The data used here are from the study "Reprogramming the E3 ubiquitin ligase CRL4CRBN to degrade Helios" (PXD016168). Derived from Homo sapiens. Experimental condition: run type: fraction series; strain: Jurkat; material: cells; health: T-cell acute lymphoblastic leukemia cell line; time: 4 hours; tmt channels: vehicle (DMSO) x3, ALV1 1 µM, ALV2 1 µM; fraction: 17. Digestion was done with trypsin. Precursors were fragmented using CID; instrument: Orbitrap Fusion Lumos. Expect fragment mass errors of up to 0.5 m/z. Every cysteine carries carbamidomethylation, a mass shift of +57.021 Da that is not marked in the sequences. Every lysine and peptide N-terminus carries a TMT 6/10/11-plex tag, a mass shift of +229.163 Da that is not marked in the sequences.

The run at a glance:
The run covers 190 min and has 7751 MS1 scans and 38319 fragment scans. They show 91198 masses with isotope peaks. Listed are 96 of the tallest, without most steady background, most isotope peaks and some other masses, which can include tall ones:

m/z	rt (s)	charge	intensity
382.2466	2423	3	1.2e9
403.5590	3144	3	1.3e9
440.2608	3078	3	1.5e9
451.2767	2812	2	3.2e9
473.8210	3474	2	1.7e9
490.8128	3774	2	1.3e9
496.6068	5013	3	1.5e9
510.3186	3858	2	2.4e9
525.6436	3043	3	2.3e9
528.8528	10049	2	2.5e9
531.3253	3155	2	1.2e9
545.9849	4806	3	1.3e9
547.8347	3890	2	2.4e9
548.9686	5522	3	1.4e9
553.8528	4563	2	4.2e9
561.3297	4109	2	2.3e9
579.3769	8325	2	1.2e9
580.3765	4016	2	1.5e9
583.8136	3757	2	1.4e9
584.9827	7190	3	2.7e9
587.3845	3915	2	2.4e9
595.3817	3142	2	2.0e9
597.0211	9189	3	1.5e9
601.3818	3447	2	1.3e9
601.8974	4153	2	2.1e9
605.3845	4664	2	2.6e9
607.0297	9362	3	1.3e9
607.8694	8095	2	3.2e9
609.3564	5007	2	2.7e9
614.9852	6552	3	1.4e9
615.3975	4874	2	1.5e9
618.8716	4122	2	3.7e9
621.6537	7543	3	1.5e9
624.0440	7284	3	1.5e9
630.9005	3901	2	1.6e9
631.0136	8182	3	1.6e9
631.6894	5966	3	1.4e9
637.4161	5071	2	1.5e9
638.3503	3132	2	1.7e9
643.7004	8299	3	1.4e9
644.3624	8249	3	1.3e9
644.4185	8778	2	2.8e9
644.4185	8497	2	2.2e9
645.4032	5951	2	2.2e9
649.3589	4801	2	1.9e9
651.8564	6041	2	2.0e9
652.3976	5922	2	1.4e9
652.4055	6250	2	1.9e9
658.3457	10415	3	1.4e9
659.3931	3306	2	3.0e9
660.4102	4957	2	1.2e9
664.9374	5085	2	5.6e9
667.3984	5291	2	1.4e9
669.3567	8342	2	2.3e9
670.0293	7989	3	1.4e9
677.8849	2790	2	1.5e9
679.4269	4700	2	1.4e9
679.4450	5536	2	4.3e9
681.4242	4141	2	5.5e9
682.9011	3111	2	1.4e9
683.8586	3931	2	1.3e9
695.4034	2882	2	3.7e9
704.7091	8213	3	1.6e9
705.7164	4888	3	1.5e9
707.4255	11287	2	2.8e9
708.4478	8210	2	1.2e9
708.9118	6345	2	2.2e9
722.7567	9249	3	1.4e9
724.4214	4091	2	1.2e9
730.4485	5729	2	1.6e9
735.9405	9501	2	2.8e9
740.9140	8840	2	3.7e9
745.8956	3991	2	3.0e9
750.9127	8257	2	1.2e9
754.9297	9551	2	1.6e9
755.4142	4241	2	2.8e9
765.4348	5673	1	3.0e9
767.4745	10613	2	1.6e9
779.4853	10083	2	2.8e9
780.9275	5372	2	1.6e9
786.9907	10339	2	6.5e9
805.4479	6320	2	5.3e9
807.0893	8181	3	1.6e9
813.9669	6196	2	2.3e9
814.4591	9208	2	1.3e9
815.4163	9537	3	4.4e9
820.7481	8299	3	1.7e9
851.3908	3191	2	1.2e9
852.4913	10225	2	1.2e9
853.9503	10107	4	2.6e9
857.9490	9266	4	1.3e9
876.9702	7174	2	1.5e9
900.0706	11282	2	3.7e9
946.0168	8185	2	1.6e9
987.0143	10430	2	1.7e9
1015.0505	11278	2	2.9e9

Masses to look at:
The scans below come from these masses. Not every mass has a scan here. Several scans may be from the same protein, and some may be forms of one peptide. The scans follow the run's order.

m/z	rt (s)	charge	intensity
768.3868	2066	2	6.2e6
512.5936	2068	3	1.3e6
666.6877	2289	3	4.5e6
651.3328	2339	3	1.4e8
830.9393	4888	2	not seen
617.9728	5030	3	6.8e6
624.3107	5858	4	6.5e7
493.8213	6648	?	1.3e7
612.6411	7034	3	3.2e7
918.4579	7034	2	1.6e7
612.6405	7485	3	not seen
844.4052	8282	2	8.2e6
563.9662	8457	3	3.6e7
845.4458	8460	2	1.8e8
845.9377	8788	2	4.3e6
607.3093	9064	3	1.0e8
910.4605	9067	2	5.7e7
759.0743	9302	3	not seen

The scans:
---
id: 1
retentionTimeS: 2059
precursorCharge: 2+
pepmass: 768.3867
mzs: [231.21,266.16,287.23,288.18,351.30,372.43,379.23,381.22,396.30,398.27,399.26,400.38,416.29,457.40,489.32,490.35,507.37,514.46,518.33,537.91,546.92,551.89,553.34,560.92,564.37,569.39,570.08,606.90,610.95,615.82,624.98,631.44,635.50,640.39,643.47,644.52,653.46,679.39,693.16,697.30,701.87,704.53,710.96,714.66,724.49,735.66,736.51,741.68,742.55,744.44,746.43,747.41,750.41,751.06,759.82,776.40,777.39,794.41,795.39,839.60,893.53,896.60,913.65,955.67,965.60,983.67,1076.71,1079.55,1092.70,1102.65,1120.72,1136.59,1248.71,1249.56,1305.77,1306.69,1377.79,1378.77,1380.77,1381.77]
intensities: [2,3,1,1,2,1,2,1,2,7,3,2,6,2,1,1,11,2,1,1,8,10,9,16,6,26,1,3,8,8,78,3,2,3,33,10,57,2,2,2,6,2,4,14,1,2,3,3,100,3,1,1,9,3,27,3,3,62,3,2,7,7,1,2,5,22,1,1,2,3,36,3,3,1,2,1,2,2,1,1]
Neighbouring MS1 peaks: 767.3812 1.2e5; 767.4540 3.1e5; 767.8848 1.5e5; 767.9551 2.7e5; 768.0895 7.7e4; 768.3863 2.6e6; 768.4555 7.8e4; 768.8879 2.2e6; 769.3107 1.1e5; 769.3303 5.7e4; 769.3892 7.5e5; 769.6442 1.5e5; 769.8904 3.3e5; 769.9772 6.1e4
Assignment: GLGGEVPGSHQGPD, probability 99%
From: Transmembrane protein 205 (TMEM205, Q6UW68)
Explained peaks: 231.21: y2 | 398.27: y4-18 | 400.38: b2 | 416.29: y4 | 551.89: b10-18^2 | 553.34: y5 | 560.92: b10^2 | 624.98: b11^2 | 640.39: y6 | 643.47: b5 | 644.52: b5+i | 653.46: b12^2 | 679.39: y7-18 | 697.30: y7 | 714.66: a6 | 742.55: b6 | 759.82: precursor-18^2 | 776.40: y8-18 | 794.41: y8 | 795.39: y8+i | 839.60: b7 | 893.53: y9 | 896.60: b8 | 955.67: a9 | 965.60: b9-18 | 983.67: b9 | 1092.70: a10 | 1102.65: b10-18 | 1120.72: b10 | 1136.59: y12 | 1248.71: b11 | 1249.56: b11+i | 1305.77: b12 | 1306.69: b12+i

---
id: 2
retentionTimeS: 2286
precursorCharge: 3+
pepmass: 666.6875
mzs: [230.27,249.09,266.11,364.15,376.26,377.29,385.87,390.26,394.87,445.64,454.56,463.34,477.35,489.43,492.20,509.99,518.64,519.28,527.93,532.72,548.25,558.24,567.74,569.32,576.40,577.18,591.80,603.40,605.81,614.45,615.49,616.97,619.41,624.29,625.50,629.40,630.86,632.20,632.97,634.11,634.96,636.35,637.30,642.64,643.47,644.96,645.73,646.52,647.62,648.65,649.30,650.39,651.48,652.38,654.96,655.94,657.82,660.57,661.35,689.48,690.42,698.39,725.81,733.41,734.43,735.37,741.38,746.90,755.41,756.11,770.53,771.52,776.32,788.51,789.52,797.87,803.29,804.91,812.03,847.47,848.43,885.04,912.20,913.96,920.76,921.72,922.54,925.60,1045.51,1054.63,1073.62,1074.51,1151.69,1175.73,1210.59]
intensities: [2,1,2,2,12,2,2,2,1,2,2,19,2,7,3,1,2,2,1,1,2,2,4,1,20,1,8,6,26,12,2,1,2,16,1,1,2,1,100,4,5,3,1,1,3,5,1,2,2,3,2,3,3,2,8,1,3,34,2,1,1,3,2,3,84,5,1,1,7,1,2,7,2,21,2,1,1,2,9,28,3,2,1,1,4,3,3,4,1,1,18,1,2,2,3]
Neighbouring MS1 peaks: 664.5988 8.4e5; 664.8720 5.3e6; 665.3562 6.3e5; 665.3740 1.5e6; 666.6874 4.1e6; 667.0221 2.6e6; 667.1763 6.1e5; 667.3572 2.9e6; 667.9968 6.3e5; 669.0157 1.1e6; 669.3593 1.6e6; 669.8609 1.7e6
Assignment: CSAADLPEHQGNLK, probability 99%
From: Disabled homolog 2-interacting protein (DAB2IP, Q5VWQ8)
Explained peaks: 376.26: y1 | 377.29: y1+i | 463.34: y6^2 | 477.35: b2 | 489.43: y2 | 576.40: y8^2 | 603.40: y3 | 605.81: b9^2 | 619.41: b4 | 624.29: y9-18^2 or y9-17^2 | 632.97: y9^2 | 643.47: y4-17 | 660.57: y4 | 698.39: b11^2 | 734.43: b5 | 735.37: b5+i | 755.41: b12^2 | 771.52: y5-17 | 788.51: y5 | 789.52: y5+i | 812.03: b13^2 | 847.47: b6 | 848.43: b6+i | 925.60: y6 | 1073.62: b8 | 1074.51: b8+i | 1210.59: b9

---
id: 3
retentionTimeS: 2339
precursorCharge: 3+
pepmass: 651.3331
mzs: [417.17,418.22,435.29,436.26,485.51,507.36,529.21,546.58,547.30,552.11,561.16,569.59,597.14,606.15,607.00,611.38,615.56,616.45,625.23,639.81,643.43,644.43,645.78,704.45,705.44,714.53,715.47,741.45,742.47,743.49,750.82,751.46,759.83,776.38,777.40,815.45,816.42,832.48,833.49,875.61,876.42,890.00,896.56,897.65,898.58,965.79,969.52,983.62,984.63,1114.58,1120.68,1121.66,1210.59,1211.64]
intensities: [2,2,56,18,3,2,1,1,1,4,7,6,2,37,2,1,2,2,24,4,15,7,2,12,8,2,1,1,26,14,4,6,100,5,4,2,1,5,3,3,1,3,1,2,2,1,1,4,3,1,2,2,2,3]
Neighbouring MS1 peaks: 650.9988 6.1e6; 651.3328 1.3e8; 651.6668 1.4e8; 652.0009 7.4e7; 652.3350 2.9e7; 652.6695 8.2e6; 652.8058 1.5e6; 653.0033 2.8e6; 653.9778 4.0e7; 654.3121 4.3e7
Relative to scan 1, the neutral mass is about 416.22 Da heavier. Shared peaks include that scan's b5, b6, b8, b9, b10, b10^2 and b11^2. Moved by the same mass: scan 1's y4 to 832.48 (y7 here), y5 to 969.52 (y8 here), y8 to 1210.59 (y11 here).
Assignment: GLGGEVPGSHQGPDPYR, probability 99%
From: Transmembrane protein 205 (TMEM205, Q6UW68)
Explained peaks: 435.29: y3 | 436.26: y3+i | 485.51: y8^2 | 561.16: b10^2 | 606.15: y11^2 | 625.23: b11^2 | 643.43: b5 | 704.45: y6 | 742.47: b6 | 743.49: b6+i | 759.83: b14^2 | 815.45: y7-17 | 816.42: y7-17+i | 832.48: y7 | 896.56: b8 | 969.52: y8 | 983.62: b9 | 984.63: b9+i | 1120.68: b10 | 1210.59: y11

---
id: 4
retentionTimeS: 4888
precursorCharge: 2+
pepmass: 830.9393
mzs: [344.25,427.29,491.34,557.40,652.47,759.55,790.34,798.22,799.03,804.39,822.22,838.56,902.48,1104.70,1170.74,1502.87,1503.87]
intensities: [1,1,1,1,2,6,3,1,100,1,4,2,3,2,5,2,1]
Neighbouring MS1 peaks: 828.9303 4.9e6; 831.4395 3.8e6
Assignment: NM(+15.99)PQADAMVLVAR, probability 90%
From: Nuclear receptor coactivator 5 (NCOA5, Q9HCD5)
Explained peaks: 344.25: b1 | 491.34: b2 | 557.40: y5 | 822.22: precursor-18^2 | 902.48: b6 | 1104.70: b8 | 1170.74: y11

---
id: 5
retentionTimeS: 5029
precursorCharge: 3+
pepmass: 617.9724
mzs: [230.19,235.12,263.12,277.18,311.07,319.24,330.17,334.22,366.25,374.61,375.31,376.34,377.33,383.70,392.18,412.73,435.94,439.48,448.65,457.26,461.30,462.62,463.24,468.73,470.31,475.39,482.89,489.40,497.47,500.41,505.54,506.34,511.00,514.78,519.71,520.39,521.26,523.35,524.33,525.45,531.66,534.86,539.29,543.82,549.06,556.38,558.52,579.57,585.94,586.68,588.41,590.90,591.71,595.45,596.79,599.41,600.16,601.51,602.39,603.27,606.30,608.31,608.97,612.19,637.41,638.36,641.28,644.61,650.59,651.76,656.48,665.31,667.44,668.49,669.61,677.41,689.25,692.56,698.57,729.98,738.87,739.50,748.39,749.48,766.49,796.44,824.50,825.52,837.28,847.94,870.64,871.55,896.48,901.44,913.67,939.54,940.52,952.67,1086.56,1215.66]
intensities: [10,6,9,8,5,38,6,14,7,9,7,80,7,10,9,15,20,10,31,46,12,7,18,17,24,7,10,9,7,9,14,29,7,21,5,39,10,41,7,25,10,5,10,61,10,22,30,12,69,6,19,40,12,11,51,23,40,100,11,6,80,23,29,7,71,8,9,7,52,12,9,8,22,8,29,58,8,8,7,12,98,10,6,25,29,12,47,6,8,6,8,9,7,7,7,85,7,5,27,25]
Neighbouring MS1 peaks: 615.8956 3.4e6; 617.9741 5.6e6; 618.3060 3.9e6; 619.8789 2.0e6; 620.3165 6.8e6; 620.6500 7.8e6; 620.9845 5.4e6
Assignment: M(+15.99)AGTAFDFENM(+15.99)K, probability 99%
From: Rab GDP dissociation inhibitor alpha (GDI1, P31150)
Explained peaks: 319.24: y3^2 | 376.34: y1 | 412.73: b6^2 | 457.26: y5^2 | 461.30: b7-18^2 | 470.31: b7^2 | 514.78: y6^2 | 523.35: y2 | 524.33: y2+i | 534.86: b8-18^2 | 543.82: b8^2 | 588.41: y7^2 or b4-18 | 599.41: b9-18^2 | 606.30: b4 | 608.31: b9^2 | 637.41: y3 | 638.36: y3+i | 656.48: b10-18^2 | 665.31: b10^2 or y9-18^2 | 677.41: b5 | 748.39: y4-18 | 766.49: y4 | 824.50: b6 | 825.52: b6+i | 896.48: y5-17 | 913.67: y5 | 939.54: b7 | 940.52: b7+i | 1086.56: b8 | 1215.66: b9

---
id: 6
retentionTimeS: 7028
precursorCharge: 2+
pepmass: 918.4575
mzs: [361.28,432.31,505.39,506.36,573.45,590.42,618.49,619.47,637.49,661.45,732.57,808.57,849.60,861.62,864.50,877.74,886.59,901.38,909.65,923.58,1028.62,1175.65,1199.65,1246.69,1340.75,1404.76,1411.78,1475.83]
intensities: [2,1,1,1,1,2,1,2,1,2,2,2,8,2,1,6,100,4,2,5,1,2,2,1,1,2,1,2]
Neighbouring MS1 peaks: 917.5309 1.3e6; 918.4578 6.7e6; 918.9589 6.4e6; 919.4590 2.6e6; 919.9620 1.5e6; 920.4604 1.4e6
Against scan 5, the neutral mass is about 15.99 Da lighter. The peaks in common include scan 5's y3. Moved by the same mass: scan 5's b4 to 590.42, b5 to 661.45, b7 to 923.58, b9 to 1199.65.
Assignment: MAGTAFDFENM(+15.99)K, probability 90%
From: Rab GDP dissociation inhibitor alpha (GDI1, P31150)
Explained peaks: 361.28: b1 | 432.31: b2 | 505.39: y2-18 | 590.42: b4 | 619.47: y3-18 | 637.49: y3 | 661.45: b5 | 909.65: precursor-18^2 | 923.58: b7 | 1199.65: b9

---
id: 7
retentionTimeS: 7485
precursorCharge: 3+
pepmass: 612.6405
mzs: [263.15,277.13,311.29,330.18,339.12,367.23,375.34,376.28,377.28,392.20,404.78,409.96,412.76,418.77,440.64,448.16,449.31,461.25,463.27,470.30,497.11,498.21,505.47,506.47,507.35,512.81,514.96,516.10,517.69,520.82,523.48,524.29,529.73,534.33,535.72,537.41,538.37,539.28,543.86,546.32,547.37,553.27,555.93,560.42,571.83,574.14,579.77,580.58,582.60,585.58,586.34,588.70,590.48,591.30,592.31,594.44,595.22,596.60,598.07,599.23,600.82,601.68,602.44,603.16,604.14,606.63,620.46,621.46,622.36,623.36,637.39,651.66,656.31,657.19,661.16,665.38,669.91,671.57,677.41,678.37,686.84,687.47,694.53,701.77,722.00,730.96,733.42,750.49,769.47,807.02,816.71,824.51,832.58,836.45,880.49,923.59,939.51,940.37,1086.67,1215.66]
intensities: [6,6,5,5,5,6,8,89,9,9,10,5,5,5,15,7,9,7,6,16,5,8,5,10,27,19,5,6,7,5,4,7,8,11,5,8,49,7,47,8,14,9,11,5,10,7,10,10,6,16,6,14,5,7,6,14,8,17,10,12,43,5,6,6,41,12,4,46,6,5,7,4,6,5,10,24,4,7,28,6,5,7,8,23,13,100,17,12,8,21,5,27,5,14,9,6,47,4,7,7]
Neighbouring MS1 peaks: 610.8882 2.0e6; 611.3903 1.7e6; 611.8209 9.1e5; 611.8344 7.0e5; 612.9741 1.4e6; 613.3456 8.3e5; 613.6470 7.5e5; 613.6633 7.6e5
Compared with scan 5, this peptide measures about 16.00 Da lighter. The peaks in common include scan 5's b6, b6^2, b7, b7^2, b8, b8^2, b9 and y1. Shifted by that mass, divided by the ion's charge: scan 5's y2 to 507.35, y3 to 621.46, y3^2 to 311.29, y4 to 750.49, y5^2 to 449.31.
Assignment: M(+15.99)AGTAFDFENMK, probability 99%
From: Rab GDP dissociation inhibitor alpha (GDI1, P31150)
Explained peaks: 311.29: y3^2 | 376.28: y1 | 412.76: b6^2 | 449.31: y5^2 | 470.30: b7^2 | 507.35: y2 | 543.86: b8^2 | 580.58: y7^2 | 621.46: y3 | 622.36: y3+i | 665.38: b10^2 | 677.41: b5 | 678.37: b5+i | 733.42: y4-17 | 750.49: y4 | 824.51: b6 | 880.49: y5-17 | 939.51: b7 | 940.37: b7+i | 1086.67: b8 | 1215.66: b9

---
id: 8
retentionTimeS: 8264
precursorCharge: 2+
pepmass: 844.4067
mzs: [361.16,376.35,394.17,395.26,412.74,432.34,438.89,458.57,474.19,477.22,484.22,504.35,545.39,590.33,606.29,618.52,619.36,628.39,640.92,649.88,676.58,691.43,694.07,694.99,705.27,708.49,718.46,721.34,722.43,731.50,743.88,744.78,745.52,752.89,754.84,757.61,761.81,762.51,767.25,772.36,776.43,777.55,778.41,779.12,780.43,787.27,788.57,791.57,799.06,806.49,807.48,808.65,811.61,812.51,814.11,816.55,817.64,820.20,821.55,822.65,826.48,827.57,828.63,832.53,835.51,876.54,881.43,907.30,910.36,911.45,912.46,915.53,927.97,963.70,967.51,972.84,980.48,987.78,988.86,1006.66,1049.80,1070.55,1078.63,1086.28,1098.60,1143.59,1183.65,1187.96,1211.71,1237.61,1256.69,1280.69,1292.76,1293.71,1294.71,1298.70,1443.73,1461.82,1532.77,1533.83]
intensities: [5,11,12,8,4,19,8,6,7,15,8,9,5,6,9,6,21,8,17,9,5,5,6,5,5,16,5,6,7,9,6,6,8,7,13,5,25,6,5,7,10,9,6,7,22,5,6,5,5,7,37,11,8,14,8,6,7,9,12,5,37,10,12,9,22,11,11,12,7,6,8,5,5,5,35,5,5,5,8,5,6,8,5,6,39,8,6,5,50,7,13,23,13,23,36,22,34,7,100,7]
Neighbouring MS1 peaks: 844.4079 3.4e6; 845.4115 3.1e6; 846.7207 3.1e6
Assignment: SDIYVCMISYAH, probability 99%
From: Rab GDP dissociation inhibitor alpha (GDI1, P31150)
Explained peaks: 432.34: b2 | 477.22: y4 | 545.39: b3 | 590.33: y5 | 708.49: b4 | 721.34: y6 | 807.48: b5 | 808.65: b5+i | 835.51: precursor-18^2 | 881.43: y7 | 967.51: b6 | 980.48: y8 | 1070.55: a7 | 1098.60: b7 | 1143.59: y9 | 1183.65: a8 | 1211.71: b8 | 1256.69: y10 | 1280.69: b9-18 | 1298.70: b9 | 1443.73: b10-18 | 1461.82: b10 | 1532.77: b11 | 1533.83: b11+i

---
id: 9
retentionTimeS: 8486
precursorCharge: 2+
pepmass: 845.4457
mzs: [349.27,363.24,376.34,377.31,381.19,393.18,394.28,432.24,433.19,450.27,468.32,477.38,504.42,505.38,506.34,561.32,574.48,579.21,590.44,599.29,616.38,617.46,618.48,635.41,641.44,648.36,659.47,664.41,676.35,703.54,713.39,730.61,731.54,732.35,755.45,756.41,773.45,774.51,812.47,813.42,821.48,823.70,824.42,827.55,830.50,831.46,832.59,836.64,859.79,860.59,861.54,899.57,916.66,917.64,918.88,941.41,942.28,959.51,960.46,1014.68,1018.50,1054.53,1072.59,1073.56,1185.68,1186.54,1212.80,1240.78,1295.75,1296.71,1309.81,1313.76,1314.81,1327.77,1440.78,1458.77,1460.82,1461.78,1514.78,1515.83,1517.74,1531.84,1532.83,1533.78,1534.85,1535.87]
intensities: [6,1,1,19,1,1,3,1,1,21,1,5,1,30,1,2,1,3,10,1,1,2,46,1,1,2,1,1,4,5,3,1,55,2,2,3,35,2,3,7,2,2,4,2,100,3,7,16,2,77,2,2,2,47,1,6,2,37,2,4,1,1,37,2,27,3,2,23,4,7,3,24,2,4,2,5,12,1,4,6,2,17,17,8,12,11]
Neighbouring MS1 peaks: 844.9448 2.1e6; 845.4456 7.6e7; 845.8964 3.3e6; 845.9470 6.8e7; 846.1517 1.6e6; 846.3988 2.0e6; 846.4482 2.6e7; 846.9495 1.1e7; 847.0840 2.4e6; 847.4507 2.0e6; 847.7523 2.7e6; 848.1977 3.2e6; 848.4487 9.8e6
Assignment: FQLLEGPPESMGR, probability 99%
From: Rab GDP dissociation inhibitor alpha (GDI1, P31150)
Explained peaks: 349.27: a1 | 363.24: y3 | 377.31: b1 | 450.27: y4 | 477.38: a2 | 505.38: b2 | 506.34: b2+i | 579.21: y5 | 590.44: a3 | 618.48: b3 | 676.35: y6 | 703.54: a4 | 713.39: b4-18 | 731.54: b4 | 732.35: b4+i | 755.45: y7-18 | 756.41: y7-17 | 773.45: y7 | 774.51: y7+i | 812.47: y8-18 | 813.42: y8-17 | 830.50: y8 | 831.46: y8+i | 832.59: a5 | 836.64: precursor-18^2 | 860.59: b5 | 861.54: b5+i | 917.64: b6 | 941.41: y9-18 | 942.28: y9-18+i | 959.51: y9 | 960.46: y9+i | 1014.68: b7 | 1072.59: y10 | 1073.56: y10+i | 1185.68: y11 | 1186.54: y11+i | 1240.78: b9 | 1295.75: y12-18 | 1296.71: y12-17 | 1309.81: b10-18 | 1313.76: y12 | 1314.81: y12+i | 1327.77: b10 | 1458.77: b11 | 1515.83: b12

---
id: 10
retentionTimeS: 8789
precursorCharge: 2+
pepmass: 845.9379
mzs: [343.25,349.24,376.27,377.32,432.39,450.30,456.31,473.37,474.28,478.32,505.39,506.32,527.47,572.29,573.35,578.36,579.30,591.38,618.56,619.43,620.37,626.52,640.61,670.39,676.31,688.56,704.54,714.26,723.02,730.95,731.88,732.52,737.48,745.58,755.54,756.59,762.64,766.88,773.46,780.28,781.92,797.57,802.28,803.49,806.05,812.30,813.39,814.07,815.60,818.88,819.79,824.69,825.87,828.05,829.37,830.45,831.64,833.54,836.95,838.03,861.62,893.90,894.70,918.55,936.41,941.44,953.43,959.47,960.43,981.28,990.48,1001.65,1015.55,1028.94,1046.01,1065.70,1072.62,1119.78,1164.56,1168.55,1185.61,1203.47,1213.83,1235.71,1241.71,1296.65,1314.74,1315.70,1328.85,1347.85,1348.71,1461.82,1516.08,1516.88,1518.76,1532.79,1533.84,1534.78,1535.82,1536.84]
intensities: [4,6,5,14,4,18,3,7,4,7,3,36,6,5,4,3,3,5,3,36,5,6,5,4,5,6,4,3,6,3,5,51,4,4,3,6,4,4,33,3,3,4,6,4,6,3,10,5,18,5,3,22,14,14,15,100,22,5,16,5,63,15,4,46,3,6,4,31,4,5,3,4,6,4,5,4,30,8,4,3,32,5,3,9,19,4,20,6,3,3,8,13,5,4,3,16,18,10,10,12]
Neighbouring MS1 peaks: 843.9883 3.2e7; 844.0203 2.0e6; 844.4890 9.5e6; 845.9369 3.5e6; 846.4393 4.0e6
Relative to scan 9, this peptide measures about 0.98 Da heavier. The peaks in common include scan 9's y4, y5, y6, y7, y8, y9, y10 and y11.
Assignment: FQ(+0.98)LLEGPPESMGR, probability 99%
From: Rab GDP dissociation inhibitor alpha (GDI1, P31150)
Explained peaks: 349.24: a1 | 377.32: b1 | 450.30: y4 | 478.32: a2 | 506.32: b2 | 579.30: y5 | 591.38: a3 | 619.43: b3 | 620.37: b3+i | 676.31: y6 | 704.54: a4 | 732.52: b4 | 773.46: y7 | 813.39: y8-17 | 830.45: y8 | 831.64: y8+i | 833.54: a5 | 836.95: precursor-18^2 | 861.62: b5 | 918.55: b6 | 941.44: y9-18 | 959.47: y9 | 960.43: y9+i | 1015.55: b7 | 1072.62: y10 | 1185.61: y11 | 1241.71: b9 | 1296.65: y12-18 | 1314.74: y12 | 1315.70: y12+i | 1328.85: b10

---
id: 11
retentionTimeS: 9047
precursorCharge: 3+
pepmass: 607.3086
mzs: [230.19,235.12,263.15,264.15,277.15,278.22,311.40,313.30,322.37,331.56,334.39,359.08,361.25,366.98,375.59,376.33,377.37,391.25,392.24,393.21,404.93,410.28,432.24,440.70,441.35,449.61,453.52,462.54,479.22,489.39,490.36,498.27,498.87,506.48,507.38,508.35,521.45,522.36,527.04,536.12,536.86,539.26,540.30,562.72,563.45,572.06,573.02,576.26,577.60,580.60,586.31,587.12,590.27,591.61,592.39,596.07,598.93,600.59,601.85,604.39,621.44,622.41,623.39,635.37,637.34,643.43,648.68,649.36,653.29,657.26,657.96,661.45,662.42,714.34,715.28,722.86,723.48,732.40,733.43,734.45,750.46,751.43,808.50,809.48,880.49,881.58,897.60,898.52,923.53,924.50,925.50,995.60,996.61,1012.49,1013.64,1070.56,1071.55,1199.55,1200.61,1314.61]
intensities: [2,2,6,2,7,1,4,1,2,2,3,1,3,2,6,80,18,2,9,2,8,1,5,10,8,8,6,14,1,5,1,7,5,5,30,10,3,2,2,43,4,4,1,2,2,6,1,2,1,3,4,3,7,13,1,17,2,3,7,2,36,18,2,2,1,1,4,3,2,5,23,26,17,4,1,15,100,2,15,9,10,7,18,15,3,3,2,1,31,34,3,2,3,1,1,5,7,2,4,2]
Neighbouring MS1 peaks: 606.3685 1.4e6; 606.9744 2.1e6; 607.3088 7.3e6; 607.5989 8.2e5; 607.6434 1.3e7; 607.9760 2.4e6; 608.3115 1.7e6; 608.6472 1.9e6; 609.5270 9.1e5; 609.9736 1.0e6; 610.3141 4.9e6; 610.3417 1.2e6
Against scan 7, the neutral mass is about 16.00 Da lighter. Recurring here: scan 7's y1, y2, y3, y3^2, y4, y5^2 and y7^2. Shifted by that mass, divided by the ion's charge: scan 7's b5 to 661.45, b6 to 808.50, b6^2 to 404.93, b7 to 923.53, b7^2 to 462.54.
Assignment: MAGTAFDFENMK, probability 99%
From: Rab GDP dissociation inhibitor alpha (GDI1, P31150)
Explained peaks: 311.40: y3^2 | 361.25: b1 | 376.33: y1 | 377.37: y1+i | 404.93: b6^2 | 432.24: b2 | 449.61: y5^2 | 462.54: b7^2 | 507.38: y2 | 508.35: y2+i | 536.12: b8^2 | 580.60: y7^2 | 591.61: b9-18^2 | 621.44: y3 | 622.41: y3+i | 661.45: b5 | 722.86: b11^2 | 733.43: y4-17 | 734.45: y4-17+i | 750.46: y4 | 808.50: b6 | 880.49: y5-17 | 923.53: b7 | 1070.56: b8 | 1199.55: b9

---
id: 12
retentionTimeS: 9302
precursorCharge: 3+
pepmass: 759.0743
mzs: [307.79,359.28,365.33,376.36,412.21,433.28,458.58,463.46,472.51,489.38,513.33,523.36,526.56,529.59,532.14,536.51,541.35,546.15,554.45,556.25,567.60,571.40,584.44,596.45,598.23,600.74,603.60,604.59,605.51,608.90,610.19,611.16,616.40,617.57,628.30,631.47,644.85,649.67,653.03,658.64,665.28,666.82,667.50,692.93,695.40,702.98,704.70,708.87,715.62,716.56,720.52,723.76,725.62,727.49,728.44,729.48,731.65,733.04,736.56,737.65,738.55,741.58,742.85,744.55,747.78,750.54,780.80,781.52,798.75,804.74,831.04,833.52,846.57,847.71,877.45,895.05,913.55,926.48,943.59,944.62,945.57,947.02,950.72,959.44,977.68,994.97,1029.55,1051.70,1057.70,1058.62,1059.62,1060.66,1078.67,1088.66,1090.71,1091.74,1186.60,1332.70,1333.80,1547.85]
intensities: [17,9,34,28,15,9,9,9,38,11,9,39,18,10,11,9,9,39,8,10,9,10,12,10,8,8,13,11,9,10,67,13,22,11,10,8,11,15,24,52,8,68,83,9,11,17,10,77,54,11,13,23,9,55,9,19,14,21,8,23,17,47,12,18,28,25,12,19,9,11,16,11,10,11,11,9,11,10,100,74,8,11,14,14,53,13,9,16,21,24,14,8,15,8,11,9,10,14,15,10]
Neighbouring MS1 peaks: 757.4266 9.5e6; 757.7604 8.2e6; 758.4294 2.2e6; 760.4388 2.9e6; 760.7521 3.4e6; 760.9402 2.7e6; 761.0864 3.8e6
Assignment: RIDDTIFQNPMVQEAIR, probability 99%
From: E3 ubiquitin-protein ligase XIAP (XIAP, P98170)
Explained peaks: 307.79: b3^2 | 359.28: y3 | 365.33: b4^2 | 472.51: y8^2 or b6^2 | 529.59: y9^2 | 546.15: b7^2 | 596.45: b3-18 | 610.19: b8^2 | 616.40: y5 | 617.57: y5+i | 666.82: y11^2 or b9^2 | 715.62: b10^2 or y6 | 723.76: y12^2 | 729.48: b4 | 846.57: y7 | 943.59: y8 or b6 | 1057.70: y9 | 1090.71: b7 | 1091.74: b7+i | 1332.70: y11 or b9

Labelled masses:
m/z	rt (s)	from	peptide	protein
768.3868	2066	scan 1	GLGGEVPGSHQGPD	TMEM205
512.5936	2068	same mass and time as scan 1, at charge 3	GLGGEVPGSHQGPD	TMEM205
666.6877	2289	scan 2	CSAADLPEHQGNLK	DAB2IP
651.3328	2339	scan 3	GLGGEVPGSHQGPDPYR	TMEM205
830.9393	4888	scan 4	NM(+15.99)PQADAMVLVAR	NCOA5
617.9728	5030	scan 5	M(+15.99)AGTAFDFENM(+15.99)K	GDI1
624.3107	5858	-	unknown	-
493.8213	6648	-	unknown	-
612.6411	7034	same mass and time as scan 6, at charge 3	MAGTAFDFENM(+15.99)K	GDI1
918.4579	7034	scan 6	MAGTAFDFENM(+15.99)K	GDI1
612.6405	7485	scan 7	M(+15.99)AGTAFDFENMK	GDI1
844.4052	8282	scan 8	SDIYVCMISYAH	GDI1
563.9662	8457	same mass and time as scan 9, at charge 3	FQLLEGPPESMGR	GDI1
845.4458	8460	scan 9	FQLLEGPPESMGR	GDI1
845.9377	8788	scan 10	FQ(+0.98)LLEGPPESMGR	GDI1
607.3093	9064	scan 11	MAGTAFDFENMK	GDI1
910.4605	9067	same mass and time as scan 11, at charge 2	MAGTAFDFENMK	GDI1
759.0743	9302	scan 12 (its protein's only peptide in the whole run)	RIDDTIFQNPMVQEAIR	XIAP (rests on one peptide)

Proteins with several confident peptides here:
- Scans 1 and 3: 2 peptides of Transmembrane protein 205 (TMEM205, Q6UW68). These scans cover residues 125-141 of its 189 residues.
- Scans 5, 6, 7, 8, 9, 10 and 11: 3 peptides of Rab GDP dissociation inhibitor alpha (GDI1, P31150). These scans cover residues 56-68, 330-341 and 424-435 of its 447 residues.